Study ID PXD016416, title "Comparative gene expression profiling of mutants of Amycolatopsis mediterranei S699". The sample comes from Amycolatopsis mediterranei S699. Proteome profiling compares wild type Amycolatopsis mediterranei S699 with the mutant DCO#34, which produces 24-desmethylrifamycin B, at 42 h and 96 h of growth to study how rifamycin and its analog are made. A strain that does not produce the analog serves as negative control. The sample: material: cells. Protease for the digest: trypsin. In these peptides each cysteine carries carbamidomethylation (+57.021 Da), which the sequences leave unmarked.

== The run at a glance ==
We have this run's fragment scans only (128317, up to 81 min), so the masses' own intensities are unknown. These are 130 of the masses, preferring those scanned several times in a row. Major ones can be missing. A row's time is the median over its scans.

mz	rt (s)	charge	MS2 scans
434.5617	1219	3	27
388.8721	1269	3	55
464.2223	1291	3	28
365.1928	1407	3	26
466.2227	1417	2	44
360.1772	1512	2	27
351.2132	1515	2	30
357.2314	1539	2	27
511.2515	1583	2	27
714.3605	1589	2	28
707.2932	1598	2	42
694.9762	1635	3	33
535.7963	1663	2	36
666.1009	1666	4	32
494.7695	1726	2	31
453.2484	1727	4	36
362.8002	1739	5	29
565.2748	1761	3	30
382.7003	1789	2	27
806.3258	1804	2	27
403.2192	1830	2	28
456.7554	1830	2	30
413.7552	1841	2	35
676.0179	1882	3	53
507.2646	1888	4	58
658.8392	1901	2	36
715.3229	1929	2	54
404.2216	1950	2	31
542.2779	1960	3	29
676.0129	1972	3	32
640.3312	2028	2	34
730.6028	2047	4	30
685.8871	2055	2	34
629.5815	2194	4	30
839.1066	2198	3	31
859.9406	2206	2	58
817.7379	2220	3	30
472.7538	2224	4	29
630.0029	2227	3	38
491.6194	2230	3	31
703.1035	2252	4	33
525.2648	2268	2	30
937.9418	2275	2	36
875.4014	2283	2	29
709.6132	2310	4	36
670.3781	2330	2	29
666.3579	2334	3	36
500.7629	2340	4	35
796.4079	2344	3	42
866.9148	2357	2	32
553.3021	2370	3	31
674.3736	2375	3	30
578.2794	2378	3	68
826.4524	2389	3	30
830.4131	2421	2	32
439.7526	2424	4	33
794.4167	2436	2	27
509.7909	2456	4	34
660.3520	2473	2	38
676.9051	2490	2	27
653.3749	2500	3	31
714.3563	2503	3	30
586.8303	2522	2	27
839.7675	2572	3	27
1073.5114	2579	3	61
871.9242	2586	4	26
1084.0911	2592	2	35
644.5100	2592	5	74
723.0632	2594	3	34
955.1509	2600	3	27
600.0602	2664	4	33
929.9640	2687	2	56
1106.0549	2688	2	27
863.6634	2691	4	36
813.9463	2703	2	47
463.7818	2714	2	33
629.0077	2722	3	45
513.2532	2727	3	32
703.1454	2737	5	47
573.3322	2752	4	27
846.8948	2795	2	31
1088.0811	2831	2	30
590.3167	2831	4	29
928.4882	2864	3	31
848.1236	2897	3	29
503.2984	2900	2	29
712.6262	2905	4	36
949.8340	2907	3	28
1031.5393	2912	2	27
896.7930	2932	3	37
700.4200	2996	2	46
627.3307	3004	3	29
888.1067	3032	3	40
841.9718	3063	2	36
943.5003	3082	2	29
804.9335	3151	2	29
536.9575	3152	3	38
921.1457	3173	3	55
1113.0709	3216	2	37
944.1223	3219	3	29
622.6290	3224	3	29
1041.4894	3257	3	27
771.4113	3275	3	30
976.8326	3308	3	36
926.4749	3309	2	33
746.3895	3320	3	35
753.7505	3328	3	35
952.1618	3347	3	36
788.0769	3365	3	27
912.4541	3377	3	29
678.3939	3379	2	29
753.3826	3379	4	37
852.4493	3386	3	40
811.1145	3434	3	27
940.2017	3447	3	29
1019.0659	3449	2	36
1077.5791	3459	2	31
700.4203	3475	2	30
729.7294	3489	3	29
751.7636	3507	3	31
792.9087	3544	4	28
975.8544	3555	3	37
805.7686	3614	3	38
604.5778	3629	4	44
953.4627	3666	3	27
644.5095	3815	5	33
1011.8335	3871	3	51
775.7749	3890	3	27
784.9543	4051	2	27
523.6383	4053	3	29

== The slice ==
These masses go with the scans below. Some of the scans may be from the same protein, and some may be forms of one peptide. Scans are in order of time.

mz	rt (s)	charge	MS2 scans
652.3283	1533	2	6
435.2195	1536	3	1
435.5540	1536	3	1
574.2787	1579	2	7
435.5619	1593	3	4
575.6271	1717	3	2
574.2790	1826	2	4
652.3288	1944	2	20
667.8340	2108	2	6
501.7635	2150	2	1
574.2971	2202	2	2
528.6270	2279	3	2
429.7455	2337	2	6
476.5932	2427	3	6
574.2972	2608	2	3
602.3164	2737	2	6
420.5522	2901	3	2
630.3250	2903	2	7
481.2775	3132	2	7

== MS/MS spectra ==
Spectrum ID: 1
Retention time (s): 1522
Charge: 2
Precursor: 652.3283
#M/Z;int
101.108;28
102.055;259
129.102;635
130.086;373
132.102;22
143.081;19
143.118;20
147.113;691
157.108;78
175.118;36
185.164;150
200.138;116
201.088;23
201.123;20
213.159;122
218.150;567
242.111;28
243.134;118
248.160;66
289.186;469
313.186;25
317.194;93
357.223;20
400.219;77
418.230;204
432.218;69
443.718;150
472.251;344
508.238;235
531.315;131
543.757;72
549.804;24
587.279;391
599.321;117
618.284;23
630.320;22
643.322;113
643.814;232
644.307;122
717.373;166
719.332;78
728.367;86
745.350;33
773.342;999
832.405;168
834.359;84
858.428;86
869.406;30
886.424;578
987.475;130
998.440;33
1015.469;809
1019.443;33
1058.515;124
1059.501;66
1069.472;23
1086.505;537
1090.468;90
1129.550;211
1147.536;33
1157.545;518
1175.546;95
ID: RVTDDGEIEAAK 0.99
Protein: Pup--protein ligase (pafA, A0A9R0NZE2)
Labelled peaks: {"immonium K": 101.108, "immonium E": 102.055, "y1-H2O": 129.102, "y1-NH3": 130.086, "internal AA": 143.081, "y1": 147.113, "y2-H2O": 200.138, "internal EA": 201.088, "y2-NH3": 201.123, "y2": 218.150, "internal EI": 243.134, "y3": 289.186, "b3": 357.223, "y4-H2O": 400.219, "y4": 418.230, "b8 2+": 443.718, "b4": 472.251, "b9 2+": 508.238, "y5": 531.315, "b10 2+": 543.757, "b5": 587.279, "precursor-H2O 2+": 643.322, "precursor-NH3 2+": 643.814, "y7": 717.373, "a7": 745.350, "b7": 773.342, "y8": 832.405, "a8": 858.428, "b8-NH3": 869.406, "b8": 886.424, "a9": 987.475, "b9-NH3": 998.440, "b9": 1015.469, "a10": 1058.515, "b10-NH3": 1069.472, "b10": 1086.505, "a11": 1129.550, "y11": 1147.536, "b11": 1157.545}

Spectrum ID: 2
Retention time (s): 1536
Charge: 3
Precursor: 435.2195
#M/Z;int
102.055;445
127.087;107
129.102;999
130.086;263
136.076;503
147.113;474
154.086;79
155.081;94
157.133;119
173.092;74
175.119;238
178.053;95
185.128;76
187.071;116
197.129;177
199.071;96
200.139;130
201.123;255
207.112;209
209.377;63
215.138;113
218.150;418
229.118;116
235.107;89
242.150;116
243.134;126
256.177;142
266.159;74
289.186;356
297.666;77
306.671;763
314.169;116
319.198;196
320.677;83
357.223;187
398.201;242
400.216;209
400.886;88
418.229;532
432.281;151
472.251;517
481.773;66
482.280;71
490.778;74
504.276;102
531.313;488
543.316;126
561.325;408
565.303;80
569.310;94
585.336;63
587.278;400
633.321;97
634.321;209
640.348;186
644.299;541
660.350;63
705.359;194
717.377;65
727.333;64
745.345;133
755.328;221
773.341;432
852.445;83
Same neutral mass as scan 1, at another charge and at about the same time. Shared peaks include that scan's b5, b7, y1, y2, y3, y4, y5 and y7.
ID: RVTDDGEIEAAK 0.99
Protein: Pup--protein ligase (pafA, A0A9R0NZE2)
Labelled peaks: {"immonium E": 102.055, "y1-H2O": 129.102, "y1-NH3": 130.086, "y1": 147.113, "internal GE": 187.071, "y2-H2O": 200.139, "y2-NH3": 201.123, "internal EI-CO": 215.138, "y2": 218.150, "internal EI": 243.134, "b2": 256.177, "y5 2+": 266.159, "y3": 289.186, "internal IEA": 314.169, "b3": 357.223, "y4-H2O": 400.216, "y4": 418.229, "b4": 472.251, "y5": 531.313, "b5": 587.278, "b6": 644.299, "y6": 660.350, "y7": 717.377, "a7": 745.345, "b7-H2O": 755.328, "b7": 773.341}

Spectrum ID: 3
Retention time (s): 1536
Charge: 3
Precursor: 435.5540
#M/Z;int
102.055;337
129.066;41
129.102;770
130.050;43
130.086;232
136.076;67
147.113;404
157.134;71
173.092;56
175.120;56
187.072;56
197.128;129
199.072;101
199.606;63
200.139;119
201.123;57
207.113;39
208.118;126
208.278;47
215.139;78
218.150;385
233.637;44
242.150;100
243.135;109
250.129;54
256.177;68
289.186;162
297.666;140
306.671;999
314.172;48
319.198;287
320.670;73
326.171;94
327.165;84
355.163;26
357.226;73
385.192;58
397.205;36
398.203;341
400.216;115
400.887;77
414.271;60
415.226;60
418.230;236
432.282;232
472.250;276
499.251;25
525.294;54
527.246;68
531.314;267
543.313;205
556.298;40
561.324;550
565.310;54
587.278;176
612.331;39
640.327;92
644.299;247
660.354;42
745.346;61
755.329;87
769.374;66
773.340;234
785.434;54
ID: RVTDDGEIEAAK via the M+1 peak 0.99
Protein: Pup--protein ligase (pafA, A0A9R0NZE2)
Labelled peaks: {"immonium E": 102.055, "y1-H2O": 129.102, "y1-NH3": 130.086, "y1": 147.113, "y2-H2O": 200.139, "y2-NH3": 201.123, "y2": 218.150, "b2": 256.177, "y3": 289.186, "internal IEA": 314.172, "b3": 357.226, "y4-H2O": 400.216, "y4": 418.230, "b4": 472.250, "y5": 531.314, "b5": 587.278, "b6": 644.299, "y6": 660.354, "a7": 745.346, "b7-H2O": 755.329, "b7": 773.340}

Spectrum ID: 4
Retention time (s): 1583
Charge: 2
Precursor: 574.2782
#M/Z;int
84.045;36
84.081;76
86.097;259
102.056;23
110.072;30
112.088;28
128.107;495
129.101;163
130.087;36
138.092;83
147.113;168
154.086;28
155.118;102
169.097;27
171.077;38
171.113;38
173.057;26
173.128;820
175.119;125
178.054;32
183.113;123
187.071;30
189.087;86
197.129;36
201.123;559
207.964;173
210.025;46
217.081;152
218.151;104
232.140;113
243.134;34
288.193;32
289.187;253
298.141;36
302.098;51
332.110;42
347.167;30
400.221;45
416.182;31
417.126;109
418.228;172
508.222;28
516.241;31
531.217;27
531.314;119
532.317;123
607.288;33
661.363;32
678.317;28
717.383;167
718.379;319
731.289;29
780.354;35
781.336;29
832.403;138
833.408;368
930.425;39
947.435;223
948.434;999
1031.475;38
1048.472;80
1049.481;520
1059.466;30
Compared with scan 2, this peptide measures about 156.09 Da lighter. The peaks in common include that scan's y1, y2, y3, y4, y5 and y7. Moved by the same mass: that scan's b3 to 201.123 (b2 here).
ID: VTDDGEIEAAK 0.99
Protein: Pup--protein ligase (pafA, A0A9R0NZE2)
Labelled peaks: {"immonium E-H2O": 84.045, "immonium K-NH3": 84.081, "immonium L/I": 86.097, "immonium E": 102.056, "y1-H2O": 129.101, "y1-NH3": 130.087, "y1": 147.113, "a2": 173.128, "b2-H2O": 183.113, "b2": 201.123, "y2": 218.151, "y3": 289.187, "b3-H2O": 298.141, "internal DGE": 302.098, "internal TDD": 332.110, "y4-H2O": 400.221, "internal DDGE": 417.126, "y4": 418.228, "y5": 531.314, "y7": 717.383, "y8": 832.403, "y9": 947.435, "y10": 1048.472}

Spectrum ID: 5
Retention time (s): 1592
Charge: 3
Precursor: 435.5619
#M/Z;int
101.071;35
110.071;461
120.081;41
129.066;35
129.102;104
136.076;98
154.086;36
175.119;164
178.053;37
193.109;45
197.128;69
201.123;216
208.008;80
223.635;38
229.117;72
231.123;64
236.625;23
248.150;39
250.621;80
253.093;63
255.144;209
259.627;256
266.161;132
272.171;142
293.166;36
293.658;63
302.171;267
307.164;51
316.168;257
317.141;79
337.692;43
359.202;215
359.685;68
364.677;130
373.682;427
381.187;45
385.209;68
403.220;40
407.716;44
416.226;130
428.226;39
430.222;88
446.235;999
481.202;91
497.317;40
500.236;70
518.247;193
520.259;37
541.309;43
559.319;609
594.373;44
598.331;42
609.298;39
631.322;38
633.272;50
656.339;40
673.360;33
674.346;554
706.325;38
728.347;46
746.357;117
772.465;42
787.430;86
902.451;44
ID: HKHDLDLSSPR 0.99
Protein: Pup--protein ligase (pafA, A0A9R0NZE2)
Labelled peaks: {"immonium H": 110.071, "y1": 175.119, "b3-H2O 2+": 193.109, "internal LS": 201.123, "internal DL": 229.117, "b2-H2O": 248.150, "b4-H2O 2+": 250.621, "internal HD": 253.093, "y2-NH3": 255.144, "b4 2+": 259.627, "b2": 266.161, "y2": 272.171, "b5-H2O 2+": 307.164, "b5 2+": 316.168, "y3": 359.202, "b6-H2O 2+": 364.677, "b6 2+": 373.682, "internal KHD": 381.187, "b3-H2O": 385.209, "b3": 403.220, "y4-H2O": 428.226, "b7 2+": 430.222, "y4": 446.235, "internal HDLD": 481.202, "b4-H2O": 500.236, "b4": 518.247, "y9 2+": 520.259, "y5-H2O": 541.309, "y5": 559.319, "y6-H2O": 656.339, "y6": 674.346, "b6-H2O": 728.347, "b6": 746.357, "y7": 787.430, "y8": 902.451}

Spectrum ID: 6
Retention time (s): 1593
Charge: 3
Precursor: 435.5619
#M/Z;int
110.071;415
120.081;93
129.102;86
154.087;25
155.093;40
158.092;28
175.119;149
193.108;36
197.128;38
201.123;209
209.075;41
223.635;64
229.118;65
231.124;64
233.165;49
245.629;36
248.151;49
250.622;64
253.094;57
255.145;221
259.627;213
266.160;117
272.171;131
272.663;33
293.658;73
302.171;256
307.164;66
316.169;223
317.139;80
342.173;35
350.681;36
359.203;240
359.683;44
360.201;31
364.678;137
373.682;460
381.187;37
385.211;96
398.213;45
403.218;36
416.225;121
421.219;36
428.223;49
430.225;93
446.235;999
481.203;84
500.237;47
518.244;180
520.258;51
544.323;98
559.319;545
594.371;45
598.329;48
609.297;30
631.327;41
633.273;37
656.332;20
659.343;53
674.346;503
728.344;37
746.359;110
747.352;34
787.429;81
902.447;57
Same precursor as scan 5 and at about the same time. The peaks in common include scan 5's y1, y2, y3, y4, y5, y6, y7 and y9 2+.
ID: HKHDLDLSSPR 0.99
Protein: Pup--protein ligase (pafA, A0A9R0NZE2)
Labelled peaks: {"immonium H": 110.071, "y1-NH3": 158.092, "y1": 175.119, "b3-H2O 2+": 193.108, "internal LS": 201.123, "internal DL": 229.118, "b2-H2O": 248.151, "b4-H2O 2+": 250.622, "internal HD": 253.094, "y2-NH3": 255.145, "b4 2+": 259.627, "b2": 266.160, "y2": 272.171, "b5-H2O 2+": 307.164, "b5 2+": 316.169, "y3-NH3": 342.173, "y3": 359.203, "b6-H2O 2+": 364.678, "b6 2+": 373.682, "internal KHD": 381.187, "b3-H2O": 385.211, "b3": 403.218, "b7-H2O 2+": 421.219, "y4-H2O": 428.223, "b7 2+": 430.225, "y4": 446.235, "internal HDLD": 481.203, "b4-H2O": 500.237, "b4": 518.244, "y9 2+": 520.258, "y5": 559.319, "b5": 631.327, "y6-H2O": 656.332, "y6": 674.346, "b6-H2O": 728.344, "b6": 746.359, "y7": 787.429}

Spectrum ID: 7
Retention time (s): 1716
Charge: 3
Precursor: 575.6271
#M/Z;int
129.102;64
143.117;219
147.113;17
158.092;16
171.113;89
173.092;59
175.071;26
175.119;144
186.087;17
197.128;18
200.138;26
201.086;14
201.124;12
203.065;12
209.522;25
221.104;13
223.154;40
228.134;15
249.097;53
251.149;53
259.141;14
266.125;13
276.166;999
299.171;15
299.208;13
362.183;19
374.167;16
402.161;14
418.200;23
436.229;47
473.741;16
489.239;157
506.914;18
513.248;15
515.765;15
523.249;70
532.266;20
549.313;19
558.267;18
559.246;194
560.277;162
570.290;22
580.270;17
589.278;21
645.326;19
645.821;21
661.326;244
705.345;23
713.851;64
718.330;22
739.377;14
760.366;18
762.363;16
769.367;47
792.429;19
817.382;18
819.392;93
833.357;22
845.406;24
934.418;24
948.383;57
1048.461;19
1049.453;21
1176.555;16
ID: AVQHIKDNGTTAANER 0.99
Protein: Pup--protein ligase (pafA, A0A9R0NZE2)
Labelled peaks: {"a2": 143.117, "y1-NH3": 158.092, "b2": 171.113, "internal TA": 173.092, "y1": 175.119, "internal AN": 186.087, "internal VQ-CO": 200.138, "internal HI-CO": 223.154, "internal VQ": 228.134, "internal HI": 251.149, "internal QH": 266.125, "b3": 299.171, "internal NGTT": 374.167, "y3": 418.200, "b4": 436.229, "b9-NH3 2+": 473.741, "y4": 489.239, "b5": 549.313, "y5": 560.277, "y11-NH3 2+": 580.270, "y12 2+": 645.326, "b13-NH3 2+": 645.821, "y6": 661.326, "y13-NH3 2+": 705.345, "y13 2+": 713.851, "y7": 762.363, "y14-NH3 2+": 769.367, "b7": 792.429, "y8": 819.392, "y10": 1048.461, "y11": 1176.555}

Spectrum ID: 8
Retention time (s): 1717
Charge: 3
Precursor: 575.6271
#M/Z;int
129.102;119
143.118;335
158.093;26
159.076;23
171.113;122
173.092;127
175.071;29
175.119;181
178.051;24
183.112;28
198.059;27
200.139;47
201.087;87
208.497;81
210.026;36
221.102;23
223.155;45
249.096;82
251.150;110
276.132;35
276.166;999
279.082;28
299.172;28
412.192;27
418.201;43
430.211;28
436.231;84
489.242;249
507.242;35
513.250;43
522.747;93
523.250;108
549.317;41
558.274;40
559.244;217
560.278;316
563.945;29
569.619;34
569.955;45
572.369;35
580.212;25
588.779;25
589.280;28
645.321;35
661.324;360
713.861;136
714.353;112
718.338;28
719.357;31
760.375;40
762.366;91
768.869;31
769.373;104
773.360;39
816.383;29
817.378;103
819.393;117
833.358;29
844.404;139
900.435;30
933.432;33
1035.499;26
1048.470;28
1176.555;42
Same precursor as scan 7 and at about the same time. The peaks in common include scan 7's y5, y6, y7, y8, y10, y11, y12 2+ and y13 2+.
ID: AVQHIKDNGTTAANER 0.99
Protein: Pup--protein ligase (pafA, A0A9R0NZE2)
Labelled peaks: {"a2": 143.118, "y1-NH3": 158.093, "internal GT": 159.076, "b2": 171.113, "internal TA": 173.092, "y1": 175.119, "internal HI-CO": 223.155, "internal HI": 251.150, "b3": 299.172, "y3": 418.201, "b4": 436.231, "y4": 489.242, "b5": 549.317, "y5": 560.278, "precursor-H2O 3+": 569.619, "precursor-NH3 3+": 569.955, "y11 2+": 588.779, "y11 2+ isotope": 589.280, "y12 2+": 645.321, "y6": 661.324, "y13 2+": 713.861, "y7": 762.366, "y14-H2O 2+": 768.869, "y14-NH3 2+": 769.373, "y8": 819.393, "y9": 933.432, "y10": 1048.470, "y11": 1176.555}

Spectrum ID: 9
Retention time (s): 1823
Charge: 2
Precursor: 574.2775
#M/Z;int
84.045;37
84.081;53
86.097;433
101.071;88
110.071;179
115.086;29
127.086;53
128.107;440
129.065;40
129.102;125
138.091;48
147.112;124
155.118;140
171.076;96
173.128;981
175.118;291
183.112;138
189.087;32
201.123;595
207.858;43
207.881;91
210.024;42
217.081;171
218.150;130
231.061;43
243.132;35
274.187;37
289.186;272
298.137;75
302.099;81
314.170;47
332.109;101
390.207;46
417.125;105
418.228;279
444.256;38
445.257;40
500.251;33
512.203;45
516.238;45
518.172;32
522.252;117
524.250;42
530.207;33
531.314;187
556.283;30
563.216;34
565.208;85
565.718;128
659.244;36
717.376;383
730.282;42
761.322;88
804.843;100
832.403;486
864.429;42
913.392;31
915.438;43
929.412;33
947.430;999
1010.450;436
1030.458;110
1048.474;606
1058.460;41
The same precursor as scan 4, but 4 min later. The peaks in common include scan 4's y2, y3, y4, y5, y7, y8, y9 and y10.
ID: VTDDGEIEAAK 0.99
Protein: Pup--protein ligase (pafA, A0A9R0NZE2)
Labelled peaks: {"immonium E-H2O": 84.045, "immonium K-NH3": 84.081, "immonium L/I": 86.097, "y1-H2O": 129.102, "y1": 147.112, "a2": 173.128, "b2-H2O": 183.112, "internal TD-CO": 189.087, "b2": 201.123, "internal TD": 217.081, "y2": 218.150, "internal DD": 231.061, "internal EI": 243.132, "y3": 289.186, "b3-H2O": 298.137, "internal DGE": 302.099, "internal IEA": 314.170, "internal TDD": 332.109, "internal DDGE": 417.125, "y4": 418.228, "y5": 531.314, "y7": 717.376, "y8": 832.403, "y9-H2O": 929.412, "y9": 947.430, "y10-H2O": 1030.458, "y10": 1048.474}

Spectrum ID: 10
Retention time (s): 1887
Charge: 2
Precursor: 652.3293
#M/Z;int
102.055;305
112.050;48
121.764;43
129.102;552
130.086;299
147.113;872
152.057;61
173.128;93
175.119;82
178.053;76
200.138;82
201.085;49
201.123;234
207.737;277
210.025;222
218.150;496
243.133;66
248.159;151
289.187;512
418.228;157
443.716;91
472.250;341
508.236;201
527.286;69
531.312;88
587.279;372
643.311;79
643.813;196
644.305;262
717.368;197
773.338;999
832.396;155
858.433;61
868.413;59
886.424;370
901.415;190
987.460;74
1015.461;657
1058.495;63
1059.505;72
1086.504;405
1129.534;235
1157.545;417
Same precursor as scan 1, but 6 min later. The peaks in common include that scan's b11, y1, y2, y3, y4, y5, y7 and y8.
ID: RVTDDGEIEAAK 0.99
Protein: Pup--protein ligase (pafA, A0A9R0NZE2)
Labelled peaks: {"immonium E": 102.055, "y1-H2O": 129.102, "y1-NH3": 130.086, "y1": 147.113, "y2-H2O": 200.138, "internal EA": 201.085, "y2-NH3": 201.123, "y2": 218.150, "internal EI": 243.133, "y3": 289.187, "y4": 418.228, "b8 2+": 443.716, "b4": 472.250, "b9 2+": 508.236, "y5": 531.312, "b5": 587.279, "precursor-NH3 2+": 643.813, "b6": 644.305, "y7": 717.368, "b7": 773.338, "y8": 832.396, "a8": 858.433, "b8-H2O": 868.413, "b8": 886.424, "b9": 1015.461, "b10": 1086.504, "y11-H2O": 1129.534, "b11": 1157.545}

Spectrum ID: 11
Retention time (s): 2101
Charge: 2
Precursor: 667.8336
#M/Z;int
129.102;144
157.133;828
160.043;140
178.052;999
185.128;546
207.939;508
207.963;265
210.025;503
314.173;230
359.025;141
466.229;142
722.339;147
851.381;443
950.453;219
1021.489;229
ID: ALEAVEQQDFGK 0.99
Protein: Pup--protein ligase (pafA, A0A9R0NZE2)
Labelled peaks: {"y1-H2O": 129.102, "a2": 157.133, "b2": 185.128, "b3": 314.173, "y4": 466.229, "y6": 722.339, "y7": 851.381, "y8": 950.453, "y9": 1021.489}

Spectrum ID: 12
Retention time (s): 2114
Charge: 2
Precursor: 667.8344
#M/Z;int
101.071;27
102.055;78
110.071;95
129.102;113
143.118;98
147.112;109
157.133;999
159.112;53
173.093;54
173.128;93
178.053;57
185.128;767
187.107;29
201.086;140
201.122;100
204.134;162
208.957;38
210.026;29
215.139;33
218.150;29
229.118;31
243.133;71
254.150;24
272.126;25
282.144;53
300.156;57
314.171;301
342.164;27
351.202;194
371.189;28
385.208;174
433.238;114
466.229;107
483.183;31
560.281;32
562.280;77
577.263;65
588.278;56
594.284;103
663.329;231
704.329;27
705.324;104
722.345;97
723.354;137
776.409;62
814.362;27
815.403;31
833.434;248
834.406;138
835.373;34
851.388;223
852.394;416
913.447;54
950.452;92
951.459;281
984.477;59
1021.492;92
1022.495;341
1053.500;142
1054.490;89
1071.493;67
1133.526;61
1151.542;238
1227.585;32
Same precursor as scan 11 and at about the same time. The peaks in common include scan 11's b2, b3, y4, y6, y7, y8 and y9.
ID: ALEAVEQQDFGK 0.99
Protein: Pup--protein ligase (pafA, A0A9R0NZE2)
Labelled peaks: {"immonium Q": 101.071, "immonium E": 102.055, "y1-H2O": 129.102, "y1": 147.112, "a2": 157.133, "internal EA-CO": 173.093, "b2": 185.128, "y2-NH3": 187.107, "internal EA": 201.086, "y2": 204.134, "internal LE-CO": 215.139, "internal VE": 229.118, "internal LE": 243.133, "internal EAV-H2O": 282.144, "internal EAV": 300.156, "b3": 314.171, "y3": 351.202, "b4": 385.208, "y4": 466.229, "y5-NH3": 577.263, "y5": 594.284, "y6-H2O": 704.329, "y6-NH3": 705.324, "y6": 722.345, "y7": 851.388, "y8": 950.452, "y9": 1021.492}
Further peaks fit a co-eluting peptide: VTYSHPEVASVGLTESQAK [z=3] - b2 201.122, y2 218.150, y4 433.238, y5 562.280, b5 588.278, y6 663.329, y7 776.409, y8 833.434, b9 984.477

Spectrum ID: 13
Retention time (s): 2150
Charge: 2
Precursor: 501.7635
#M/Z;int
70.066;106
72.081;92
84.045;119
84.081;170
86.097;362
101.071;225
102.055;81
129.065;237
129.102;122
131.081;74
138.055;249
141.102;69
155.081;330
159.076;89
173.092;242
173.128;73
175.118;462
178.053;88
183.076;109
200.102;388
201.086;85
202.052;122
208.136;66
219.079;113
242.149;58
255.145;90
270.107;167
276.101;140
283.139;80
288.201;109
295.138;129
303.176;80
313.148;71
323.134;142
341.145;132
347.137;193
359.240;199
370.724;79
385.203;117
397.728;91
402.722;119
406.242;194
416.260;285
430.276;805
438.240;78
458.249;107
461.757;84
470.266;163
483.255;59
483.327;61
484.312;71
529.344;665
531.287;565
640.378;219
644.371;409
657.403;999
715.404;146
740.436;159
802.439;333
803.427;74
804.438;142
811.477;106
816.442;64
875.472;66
ID: EASALDIQR 0.99
Protein: Pup--protein ligase (pafA, A0A9R0NZE2)
Labelled peaks: {"immonium E-H2O": 84.045, "immonium L/I": 86.097, "immonium Q": 101.071, "a1": 102.055, "a2": 173.092, "y1": 175.118, "b2-H2O": 183.076, "b2": 201.086, "b3-H2O": 270.107, "y2": 303.176, "b4-H2O": 341.145, "y3": 416.260, "y4": 531.287, "y5": 644.371, "y6": 715.404, "y7": 802.439}
Further peaks fit a co-eluting peptide: GAAM[Oxidation]QVAALR [z=2] - b2 129.065, b3 200.102, y2 288.201, b4 347.137, y3 359.240, y4 430.276, y5 529.344, y6 657.403, y7 804.438, y8 875.472

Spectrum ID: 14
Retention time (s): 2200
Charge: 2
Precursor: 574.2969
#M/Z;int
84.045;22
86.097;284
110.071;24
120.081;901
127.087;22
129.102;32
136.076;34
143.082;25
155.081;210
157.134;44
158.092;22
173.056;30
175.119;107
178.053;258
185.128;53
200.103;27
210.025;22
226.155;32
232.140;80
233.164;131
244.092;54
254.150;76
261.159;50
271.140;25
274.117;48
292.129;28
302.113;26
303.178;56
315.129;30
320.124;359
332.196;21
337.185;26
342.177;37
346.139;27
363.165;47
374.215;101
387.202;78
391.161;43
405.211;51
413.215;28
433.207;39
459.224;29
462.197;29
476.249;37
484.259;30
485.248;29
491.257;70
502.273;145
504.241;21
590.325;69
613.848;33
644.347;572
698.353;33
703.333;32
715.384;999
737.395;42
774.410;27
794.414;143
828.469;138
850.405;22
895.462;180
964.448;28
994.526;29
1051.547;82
ID: GDFIAAAQAAGR 0.99
Protein: Pup--protein ligase (pafA, A0A9R0NZE2)
Labelled peaks: {"immonium Q-NH3": 84.045, "immonium L/I": 86.097, "immonium F": 120.081, "internal AA": 143.082, "internal IA-CO": 157.134, "y1-NH3": 158.092, "b2": 173.056, "y1": 175.119, "internal IA": 185.128, "internal AQ": 200.103, "y2": 232.140, "internal FI-CO": 233.164, "internal FI": 261.159, "internal AAQ": 271.140, "a3": 292.129, "b3-H2O": 302.113, "y3": 303.178, "b3": 320.124, "internal FIA": 332.196, "internal AAAQ": 342.177, "y4": 374.215, "a4": 405.211, "b4": 433.207, "a5": 476.249, "y5-NH3": 485.248, "y5": 502.273, "b5": 504.241, "y7": 644.347, "y8-NH3": 698.353, "y8": 715.384, "y9": 828.469}

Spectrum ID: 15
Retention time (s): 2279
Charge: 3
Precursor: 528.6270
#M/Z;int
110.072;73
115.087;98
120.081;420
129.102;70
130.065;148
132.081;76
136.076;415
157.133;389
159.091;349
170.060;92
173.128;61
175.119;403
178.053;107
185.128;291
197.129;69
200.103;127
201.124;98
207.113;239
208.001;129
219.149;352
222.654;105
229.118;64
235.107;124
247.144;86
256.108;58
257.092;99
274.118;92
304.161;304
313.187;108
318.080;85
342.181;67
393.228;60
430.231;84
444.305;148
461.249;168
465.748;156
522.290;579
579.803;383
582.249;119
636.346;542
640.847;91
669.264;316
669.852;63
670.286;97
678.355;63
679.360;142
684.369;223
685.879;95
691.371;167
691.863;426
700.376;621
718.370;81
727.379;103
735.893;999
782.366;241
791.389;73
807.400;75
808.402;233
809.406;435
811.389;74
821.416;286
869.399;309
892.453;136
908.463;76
ID: IAQLDLAYHDIRR 0.99
Protein: Pup--protein ligase (pafA, A0A9R0NZE2)
Labelled peaks: {"immonium H": 110.072, "immonium Y": 136.076, "a2": 157.133, "y1": 175.119, "b2": 185.128, "internal AQ": 200.103, "internal LD-CO": 201.124, "internal AY-CO": 207.113, "y3 2+": 222.654, "internal LD": 229.118, "internal AY": 235.107, "b3": 313.187, "y6 2+": 430.231, "y3": 444.305, "y7 2+": 465.748, "y8 2+": 522.290, "y9 2+": 579.803, "y10 2+": 636.346, "y5-NH3": 679.360, "y11-H2O 2+": 691.371, "y11-NH3 2+": 691.863, "y11 2+": 700.376, "y12-NH3 2+": 727.379, "y12 2+": 735.893}

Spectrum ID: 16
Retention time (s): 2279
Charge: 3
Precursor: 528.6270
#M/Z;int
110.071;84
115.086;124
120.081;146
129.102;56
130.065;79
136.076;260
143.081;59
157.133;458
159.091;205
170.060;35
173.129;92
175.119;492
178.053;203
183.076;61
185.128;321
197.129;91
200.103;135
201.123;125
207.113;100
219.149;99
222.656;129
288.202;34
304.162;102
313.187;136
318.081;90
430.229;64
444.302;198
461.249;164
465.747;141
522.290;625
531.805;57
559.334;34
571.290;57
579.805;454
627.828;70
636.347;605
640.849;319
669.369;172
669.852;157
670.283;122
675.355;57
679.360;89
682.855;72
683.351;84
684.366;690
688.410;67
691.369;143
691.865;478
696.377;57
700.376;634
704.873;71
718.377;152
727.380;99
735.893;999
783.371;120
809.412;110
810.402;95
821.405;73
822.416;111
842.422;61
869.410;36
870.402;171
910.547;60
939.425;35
The same precursor as scan 15 and at about the same time. The peaks in common include scan 15's y3 2+, y6 2+, y7 2+, y8 2+, y9 2+, y10 2+, y11 2+ and y12 2+.
ID: IAQLDLAYHDIRR 0.99
Protein: Pup--protein ligase (pafA, A0A9R0NZE2)
Labelled peaks: {"immonium H": 110.071, "immonium Y": 136.076, "a2": 157.133, "y1": 175.119, "b2": 185.128, "internal AQ": 200.103, "y3 2+": 222.656, "b3": 313.187, "y6 2+": 430.229, "y3": 444.302, "y7 2+": 465.747, "y8 2+": 522.290, "y4": 559.334, "y9-NH3 2+": 571.290, "y9 2+": 579.805, "y10-NH3 2+": 627.828, "y10 2+": 636.347, "y5-NH3": 679.360, "y11-H2O 2+": 691.369, "y11-NH3 2+": 691.865, "y11 2+": 700.376, "y12-NH3 2+": 727.380, "y12 2+": 735.893, "y6-NH3": 842.422}

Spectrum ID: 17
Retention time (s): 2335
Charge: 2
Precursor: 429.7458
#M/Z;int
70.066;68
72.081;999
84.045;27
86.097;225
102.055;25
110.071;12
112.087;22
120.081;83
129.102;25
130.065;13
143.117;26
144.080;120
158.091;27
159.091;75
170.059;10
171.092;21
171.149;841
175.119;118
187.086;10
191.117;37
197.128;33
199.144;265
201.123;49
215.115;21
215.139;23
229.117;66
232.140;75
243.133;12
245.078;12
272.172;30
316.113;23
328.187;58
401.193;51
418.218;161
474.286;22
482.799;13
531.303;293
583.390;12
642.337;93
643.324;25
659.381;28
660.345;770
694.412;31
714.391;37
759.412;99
ID: VVELWGR 0.99
Protein: Pup--protein ligase (pafA, A0A9R0NZE2)
Labelled peaks: {"immonium V": 72.081, "immonium E-H2O": 84.045, "immonium L/I": 86.097, "immonium E": 102.055, "immonium R-NH3": 112.087, "y1-NH3": 158.091, "immonium W": 159.091, "a2": 171.149, "y1": 175.119, "b2": 199.144, "internal VE-CO": 201.123, "y2-NH3": 215.115, "internal EL-CO": 215.139, "internal VE": 229.117, "y2": 232.140, "internal EL": 243.133, "b3": 328.187, "y3-NH3": 401.193, "y3": 418.218, "y4": 531.303, "y5-H2O": 642.337, "y5-NH3": 643.324, "y5": 660.345, "y6": 759.412}

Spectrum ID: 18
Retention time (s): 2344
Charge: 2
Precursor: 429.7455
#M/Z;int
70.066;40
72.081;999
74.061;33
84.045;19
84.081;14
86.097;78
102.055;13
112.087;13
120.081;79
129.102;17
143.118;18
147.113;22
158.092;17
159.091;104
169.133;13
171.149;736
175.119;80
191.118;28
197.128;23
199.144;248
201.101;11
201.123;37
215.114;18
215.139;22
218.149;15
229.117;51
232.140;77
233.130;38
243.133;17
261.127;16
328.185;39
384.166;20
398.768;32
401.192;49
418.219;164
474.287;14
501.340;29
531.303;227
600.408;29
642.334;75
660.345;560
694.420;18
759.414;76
The same precursor as scan 17 and at about the same time. Recurring here: that scan's b2, b3, y1, y2, y3, y4, y5 and y6.
ID: VVELWGR 0.99
Protein: Pup--protein ligase (pafA, A0A9R0NZE2)
Labelled peaks: {"immonium V": 72.081, "immonium E-H2O": 84.045, "immonium L/I": 86.097, "immonium E": 102.055, "immonium R-NH3": 112.087, "y1-NH3": 158.092, "immonium W": 159.091, "a2": 171.149, "y1": 175.119, "b2": 199.144, "internal VE-CO": 201.123, "y2-NH3": 215.114, "internal EL-CO": 215.139, "internal VE": 229.117, "y2": 232.140, "internal EL": 243.133, "b3": 328.185, "y3-NH3": 401.192, "y3": 418.219, "y4": 531.303, "y5-H2O": 642.334, "y5": 660.345, "y6": 759.414}

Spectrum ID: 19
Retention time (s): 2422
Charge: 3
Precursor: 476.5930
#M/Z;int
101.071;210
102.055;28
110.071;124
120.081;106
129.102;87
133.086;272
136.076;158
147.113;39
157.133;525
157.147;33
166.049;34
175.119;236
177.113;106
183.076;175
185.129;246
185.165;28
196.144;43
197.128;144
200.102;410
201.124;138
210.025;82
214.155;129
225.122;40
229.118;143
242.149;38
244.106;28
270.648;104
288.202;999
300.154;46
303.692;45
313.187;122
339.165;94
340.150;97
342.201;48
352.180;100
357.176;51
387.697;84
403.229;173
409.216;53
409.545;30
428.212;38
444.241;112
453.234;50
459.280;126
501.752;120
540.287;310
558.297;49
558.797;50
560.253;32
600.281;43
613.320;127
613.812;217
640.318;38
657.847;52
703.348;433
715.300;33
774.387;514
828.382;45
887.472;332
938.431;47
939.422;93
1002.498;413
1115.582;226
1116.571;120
Relative to scan 15, the neutral mass is about 156.10 Da lighter. Recurring here: that scan's b2, b3 and y1. Shifted by that mass, divided by the ion's charge: that scan's y3 to 288.202 (y2 here), y6 2+ to 352.180 (y5 2+ here), y7 2+ to 387.697 (y6 2+ here), y8 2+ to 444.241 (y7 2+ here), y9 2+ to 501.752 (y8 2+ here).
ID: IAQLDLAYHDIR 0.99
Protein: Pup--protein ligase (pafA, A0A9R0NZE2)
Labelled peaks: {"immonium Q": 101.071, "immonium H": 110.071, "immonium Y": 136.076, "a2": 157.133, "y1": 175.119, "b2": 185.129, "internal AQ": 200.102, "internal LD-CO": 201.124, "internal QL-CO": 214.155, "internal LD": 229.118, "internal QL": 242.149, "y4 2+": 270.648, "y2": 288.202, "internal DLA": 300.154, "b3": 313.187, "internal LDL": 342.201, "y5 2+": 352.180, "internal QLD": 357.176, "y6 2+": 387.697, "y3": 403.229, "internal AQLD": 428.212, "y7 2+": 444.241, "y8 2+": 501.752, "y4": 540.287, "y9 2+": 558.297, "y9 2+ isotope": 558.797, "y10-H2O 2+": 613.320, "y10-NH3 2+": 613.812, "y11 2+": 657.847, "y5": 703.348, "y6": 774.387, "y7": 887.472, "y8": 1002.498, "y9": 1115.582}

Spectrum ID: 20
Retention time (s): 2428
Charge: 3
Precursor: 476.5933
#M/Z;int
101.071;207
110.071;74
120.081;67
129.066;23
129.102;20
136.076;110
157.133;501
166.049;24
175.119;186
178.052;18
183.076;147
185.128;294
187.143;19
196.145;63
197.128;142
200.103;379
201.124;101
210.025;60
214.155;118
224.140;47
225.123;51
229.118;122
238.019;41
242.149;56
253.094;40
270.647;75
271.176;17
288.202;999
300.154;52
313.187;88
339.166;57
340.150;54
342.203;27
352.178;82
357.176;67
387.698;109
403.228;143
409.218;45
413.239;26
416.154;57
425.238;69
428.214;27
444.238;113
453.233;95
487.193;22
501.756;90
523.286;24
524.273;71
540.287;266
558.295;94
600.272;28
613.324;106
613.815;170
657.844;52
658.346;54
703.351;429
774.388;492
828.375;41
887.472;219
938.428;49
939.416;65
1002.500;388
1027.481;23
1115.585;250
The same precursor as scan 19 and at about the same time. Shared peaks include scan 19's y6 2+, y7, y7 2+, y8, y8 2+, y9, y9 2+ and y11 2+.
ID: IAQLDLAYHDIR 0.99
Protein: Pup--protein ligase (pafA, A0A9R0NZE2)
Labelled peaks: {"immonium Q": 101.071, "immonium H": 110.071, "immonium Y": 136.076, "a2": 157.133, "y1": 175.119, "b2": 185.128, "internal AQ": 200.103, "internal LD-CO": 201.124, "internal QL-CO": 214.155, "internal LD": 229.118, "internal QL": 242.149, "internal HD": 253.094, "y4 2+": 270.647, "y2-NH3": 271.176, "y2": 288.202, "internal DLA": 300.154, "b3": 313.187, "internal LDL": 342.203, "y5 2+": 352.178, "internal QLD": 357.176, "y6 2+": 387.698, "y3": 403.228, "internal LDLA": 413.239, "internal YHD": 416.154, "internal AQLD": 428.214, "y7 2+": 444.238, "internal AYHD": 487.193, "y8 2+": 501.756, "b5-H2O": 523.286, "b5-NH3": 524.273, "y4": 540.287, "y9 2+": 558.295, "y10-H2O 2+": 613.324, "y10-NH3 2+": 613.815, "y11 2+": 657.844, "y11 2+ isotope": 658.346, "y5": 703.351, "y6": 774.388, "y7": 887.472, "y8": 1002.500, "y9": 1115.585}

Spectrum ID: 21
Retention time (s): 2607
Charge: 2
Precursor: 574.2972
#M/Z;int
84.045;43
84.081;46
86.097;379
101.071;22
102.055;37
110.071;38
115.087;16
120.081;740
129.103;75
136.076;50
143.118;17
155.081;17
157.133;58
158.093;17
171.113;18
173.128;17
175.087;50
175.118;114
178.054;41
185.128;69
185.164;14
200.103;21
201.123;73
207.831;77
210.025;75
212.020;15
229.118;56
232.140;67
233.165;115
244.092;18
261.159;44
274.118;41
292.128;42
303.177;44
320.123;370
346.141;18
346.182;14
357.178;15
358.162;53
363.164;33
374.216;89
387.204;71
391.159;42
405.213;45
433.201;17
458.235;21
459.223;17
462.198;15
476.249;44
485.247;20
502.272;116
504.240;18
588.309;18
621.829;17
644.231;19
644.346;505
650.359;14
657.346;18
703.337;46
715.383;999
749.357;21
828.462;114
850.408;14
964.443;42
The same precursor as scan 14, but 7 min later. The peaks in common include scan 14's y1, y2, y3, y4, y5, y7, y8 and y9.
ID: GDFIAAAQAAGR 0.99
Protein: Pup--protein ligase (pafA, A0A9R0NZE2)
Labelled peaks: {"immonium Q-NH3": 84.045, "immonium L/I": 86.097, "immonium Q": 101.071, "immonium F": 120.081, "internal IA-CO": 157.133, "y1-NH3": 158.093, "y1": 175.118, "internal IA": 185.128, "internal AQ": 200.103, "y2": 232.140, "internal FI-CO": 233.165, "internal FI": 261.159, "a3": 292.128, "y3": 303.177, "b3": 320.123, "y4": 374.216, "a5": 476.249, "y5-NH3": 485.247, "y5": 502.272, "b5": 504.240, "y7": 644.346, "y8": 715.383, "y9": 828.462}

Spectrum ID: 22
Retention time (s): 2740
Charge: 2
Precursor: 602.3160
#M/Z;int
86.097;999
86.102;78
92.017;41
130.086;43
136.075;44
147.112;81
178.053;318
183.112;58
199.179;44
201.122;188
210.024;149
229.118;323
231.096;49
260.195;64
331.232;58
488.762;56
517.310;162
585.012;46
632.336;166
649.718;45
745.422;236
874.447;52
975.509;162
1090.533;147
ID: IDTEIDWAIK 0.99
Protein: Pup--protein ligase (pafA, A0A9R0NZE2)
Labelled peaks: {"immonium L/I": 86.097, "y1-NH3": 130.086, "y1": 147.112, "a2": 201.122, "b2": 229.118, "internal TE": 231.096, "y2": 260.195, "y3": 331.232, "y4": 517.310, "y5": 632.336, "y6": 745.422, "y8": 975.509, "y9": 1090.533}

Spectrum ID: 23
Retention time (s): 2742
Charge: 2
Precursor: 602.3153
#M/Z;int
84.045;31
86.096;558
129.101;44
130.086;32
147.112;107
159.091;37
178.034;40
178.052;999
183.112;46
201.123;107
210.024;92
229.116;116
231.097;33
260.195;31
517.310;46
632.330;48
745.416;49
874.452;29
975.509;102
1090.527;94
Same precursor as scan 22 and at about the same time. Shared peaks include scan 22's b2, y1, y2, y4, y5, y6, y8 and y9.
ID: IDTEIDWAIK 0.99
Protein: Pup--protein ligase (pafA, A0A9R0NZE2)
Labelled peaks: {"immonium E-H2O": 84.045, "immonium L/I": 86.096, "y1-H2O": 129.101, "y1-NH3": 130.086, "y1": 147.112, "immonium W": 159.091, "a2": 201.123, "b2": 229.116, "internal TE": 231.097, "y2": 260.195, "y4": 517.310, "y5": 632.330, "y6": 745.416, "y7": 874.452, "y8": 975.509, "y9": 1090.527}

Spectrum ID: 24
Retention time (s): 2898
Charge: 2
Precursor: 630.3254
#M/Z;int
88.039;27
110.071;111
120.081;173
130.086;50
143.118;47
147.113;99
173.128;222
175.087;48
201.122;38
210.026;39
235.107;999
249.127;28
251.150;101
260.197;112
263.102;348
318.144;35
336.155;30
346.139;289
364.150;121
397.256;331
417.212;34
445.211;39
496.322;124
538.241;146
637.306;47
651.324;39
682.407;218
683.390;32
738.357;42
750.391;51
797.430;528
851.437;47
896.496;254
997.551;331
ID: DFTVDWVHLK 0.99
Protein: Pup--protein ligase (pafA, A0A9R0NZE2)
Labelled peaks: {"a1": 88.039, "immonium H": 110.071, "immonium F": 120.081, "y1-NH3": 130.086, "y1": 147.113, "internal TV-CO": 173.128, "internal TV": 201.122, "a2": 235.107, "internal HL": 251.150, "y2": 260.197, "b2": 263.102, "a3": 336.155, "b3-H2O": 346.139, "b3": 364.150, "y3": 397.256, "b4-H2O": 445.211, "y4": 496.322, "internal DWVH": 538.241, "y5": 682.407, "y6": 797.430, "y7": 896.496, "y8": 997.551}

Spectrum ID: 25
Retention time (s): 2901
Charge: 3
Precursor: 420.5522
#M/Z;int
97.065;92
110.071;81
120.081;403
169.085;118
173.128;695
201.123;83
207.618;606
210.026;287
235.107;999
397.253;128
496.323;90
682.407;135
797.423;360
The same neutral mass as scan 24, in a different charge state and at about the same time. Recurring here: scan 24's y3, y4, y5 and y6.
ID: DFTVDWVHLK 0.90
Protein: Pup--protein ligase (pafA, A0A9R0NZE2)
Labelled peaks: {"immonium H": 110.071, "immonium F": 120.081, "internal TV-CO": 173.128, "internal TV": 201.123, "a2": 235.107, "y3": 397.253, "y4": 496.323, "y5": 682.407, "y6": 797.423}

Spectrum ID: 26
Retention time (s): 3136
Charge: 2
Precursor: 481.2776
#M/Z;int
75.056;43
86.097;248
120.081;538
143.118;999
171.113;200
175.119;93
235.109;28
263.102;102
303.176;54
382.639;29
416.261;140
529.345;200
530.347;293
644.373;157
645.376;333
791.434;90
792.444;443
ID: GIFDLLQR 0.99
Protein: Pup--protein ligase (pafA, A0A9R0NZE2)
Labelled peaks: {"immonium L/I": 86.097, "immonium F": 120.081, "a2": 143.118, "b2": 171.113, "y1": 175.119, "internal FD-CO": 235.109, "internal FD": 263.102, "y2": 303.176, "y3": 416.261, "y4": 529.345, "y5": 644.373, "y6": 791.434}

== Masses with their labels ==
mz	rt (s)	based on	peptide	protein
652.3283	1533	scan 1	RVTDDGEIEAAK	pafA
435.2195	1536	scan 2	RVTDDGEIEAAK	pafA
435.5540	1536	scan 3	RVTDDGEIEAAK via the M+1 peak	pafA
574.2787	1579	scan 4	VTDDGEIEAAK	pafA
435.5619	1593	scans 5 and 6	HKHDLDLSSPR	pafA
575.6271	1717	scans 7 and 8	AVQHIKDNGTTAANER	pafA
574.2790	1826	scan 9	VTDDGEIEAAK	pafA
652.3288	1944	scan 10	RVTDDGEIEAAK	pafA
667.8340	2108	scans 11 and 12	ALEAVEQQDFGK	pafA
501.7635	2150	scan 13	EASALDIQR	pafA
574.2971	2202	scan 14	GDFIAAAQAAGR	pafA
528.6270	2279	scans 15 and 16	IAQLDLAYHDIRR	pafA
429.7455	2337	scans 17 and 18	VVELWGR	pafA
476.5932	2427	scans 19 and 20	IAQLDLAYHDIR	pafA
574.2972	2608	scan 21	GDFIAAAQAAGR	pafA
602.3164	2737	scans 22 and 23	IDTEIDWAIK	pafA
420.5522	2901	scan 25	DFTVDWVHLK	pafA
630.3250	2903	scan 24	DFTVDWVHLK	pafA
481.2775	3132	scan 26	GIFDLLQR	pafA

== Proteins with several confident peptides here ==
- Scans 1, 2, 3, 4, 5, 6, 7, 8, 9, 10, 11, 12, 13, 14, 15, 16, 17, 18, 19, 20, 21, 22, 23, 24, 25 and 26: 13 peptides of Pup--protein ligase (pafA, A0A9R0NZE2). These scans cover residues 272-280, 286-330, 339-362, 365-372, 378-389 and 402-423 of its 452 residues.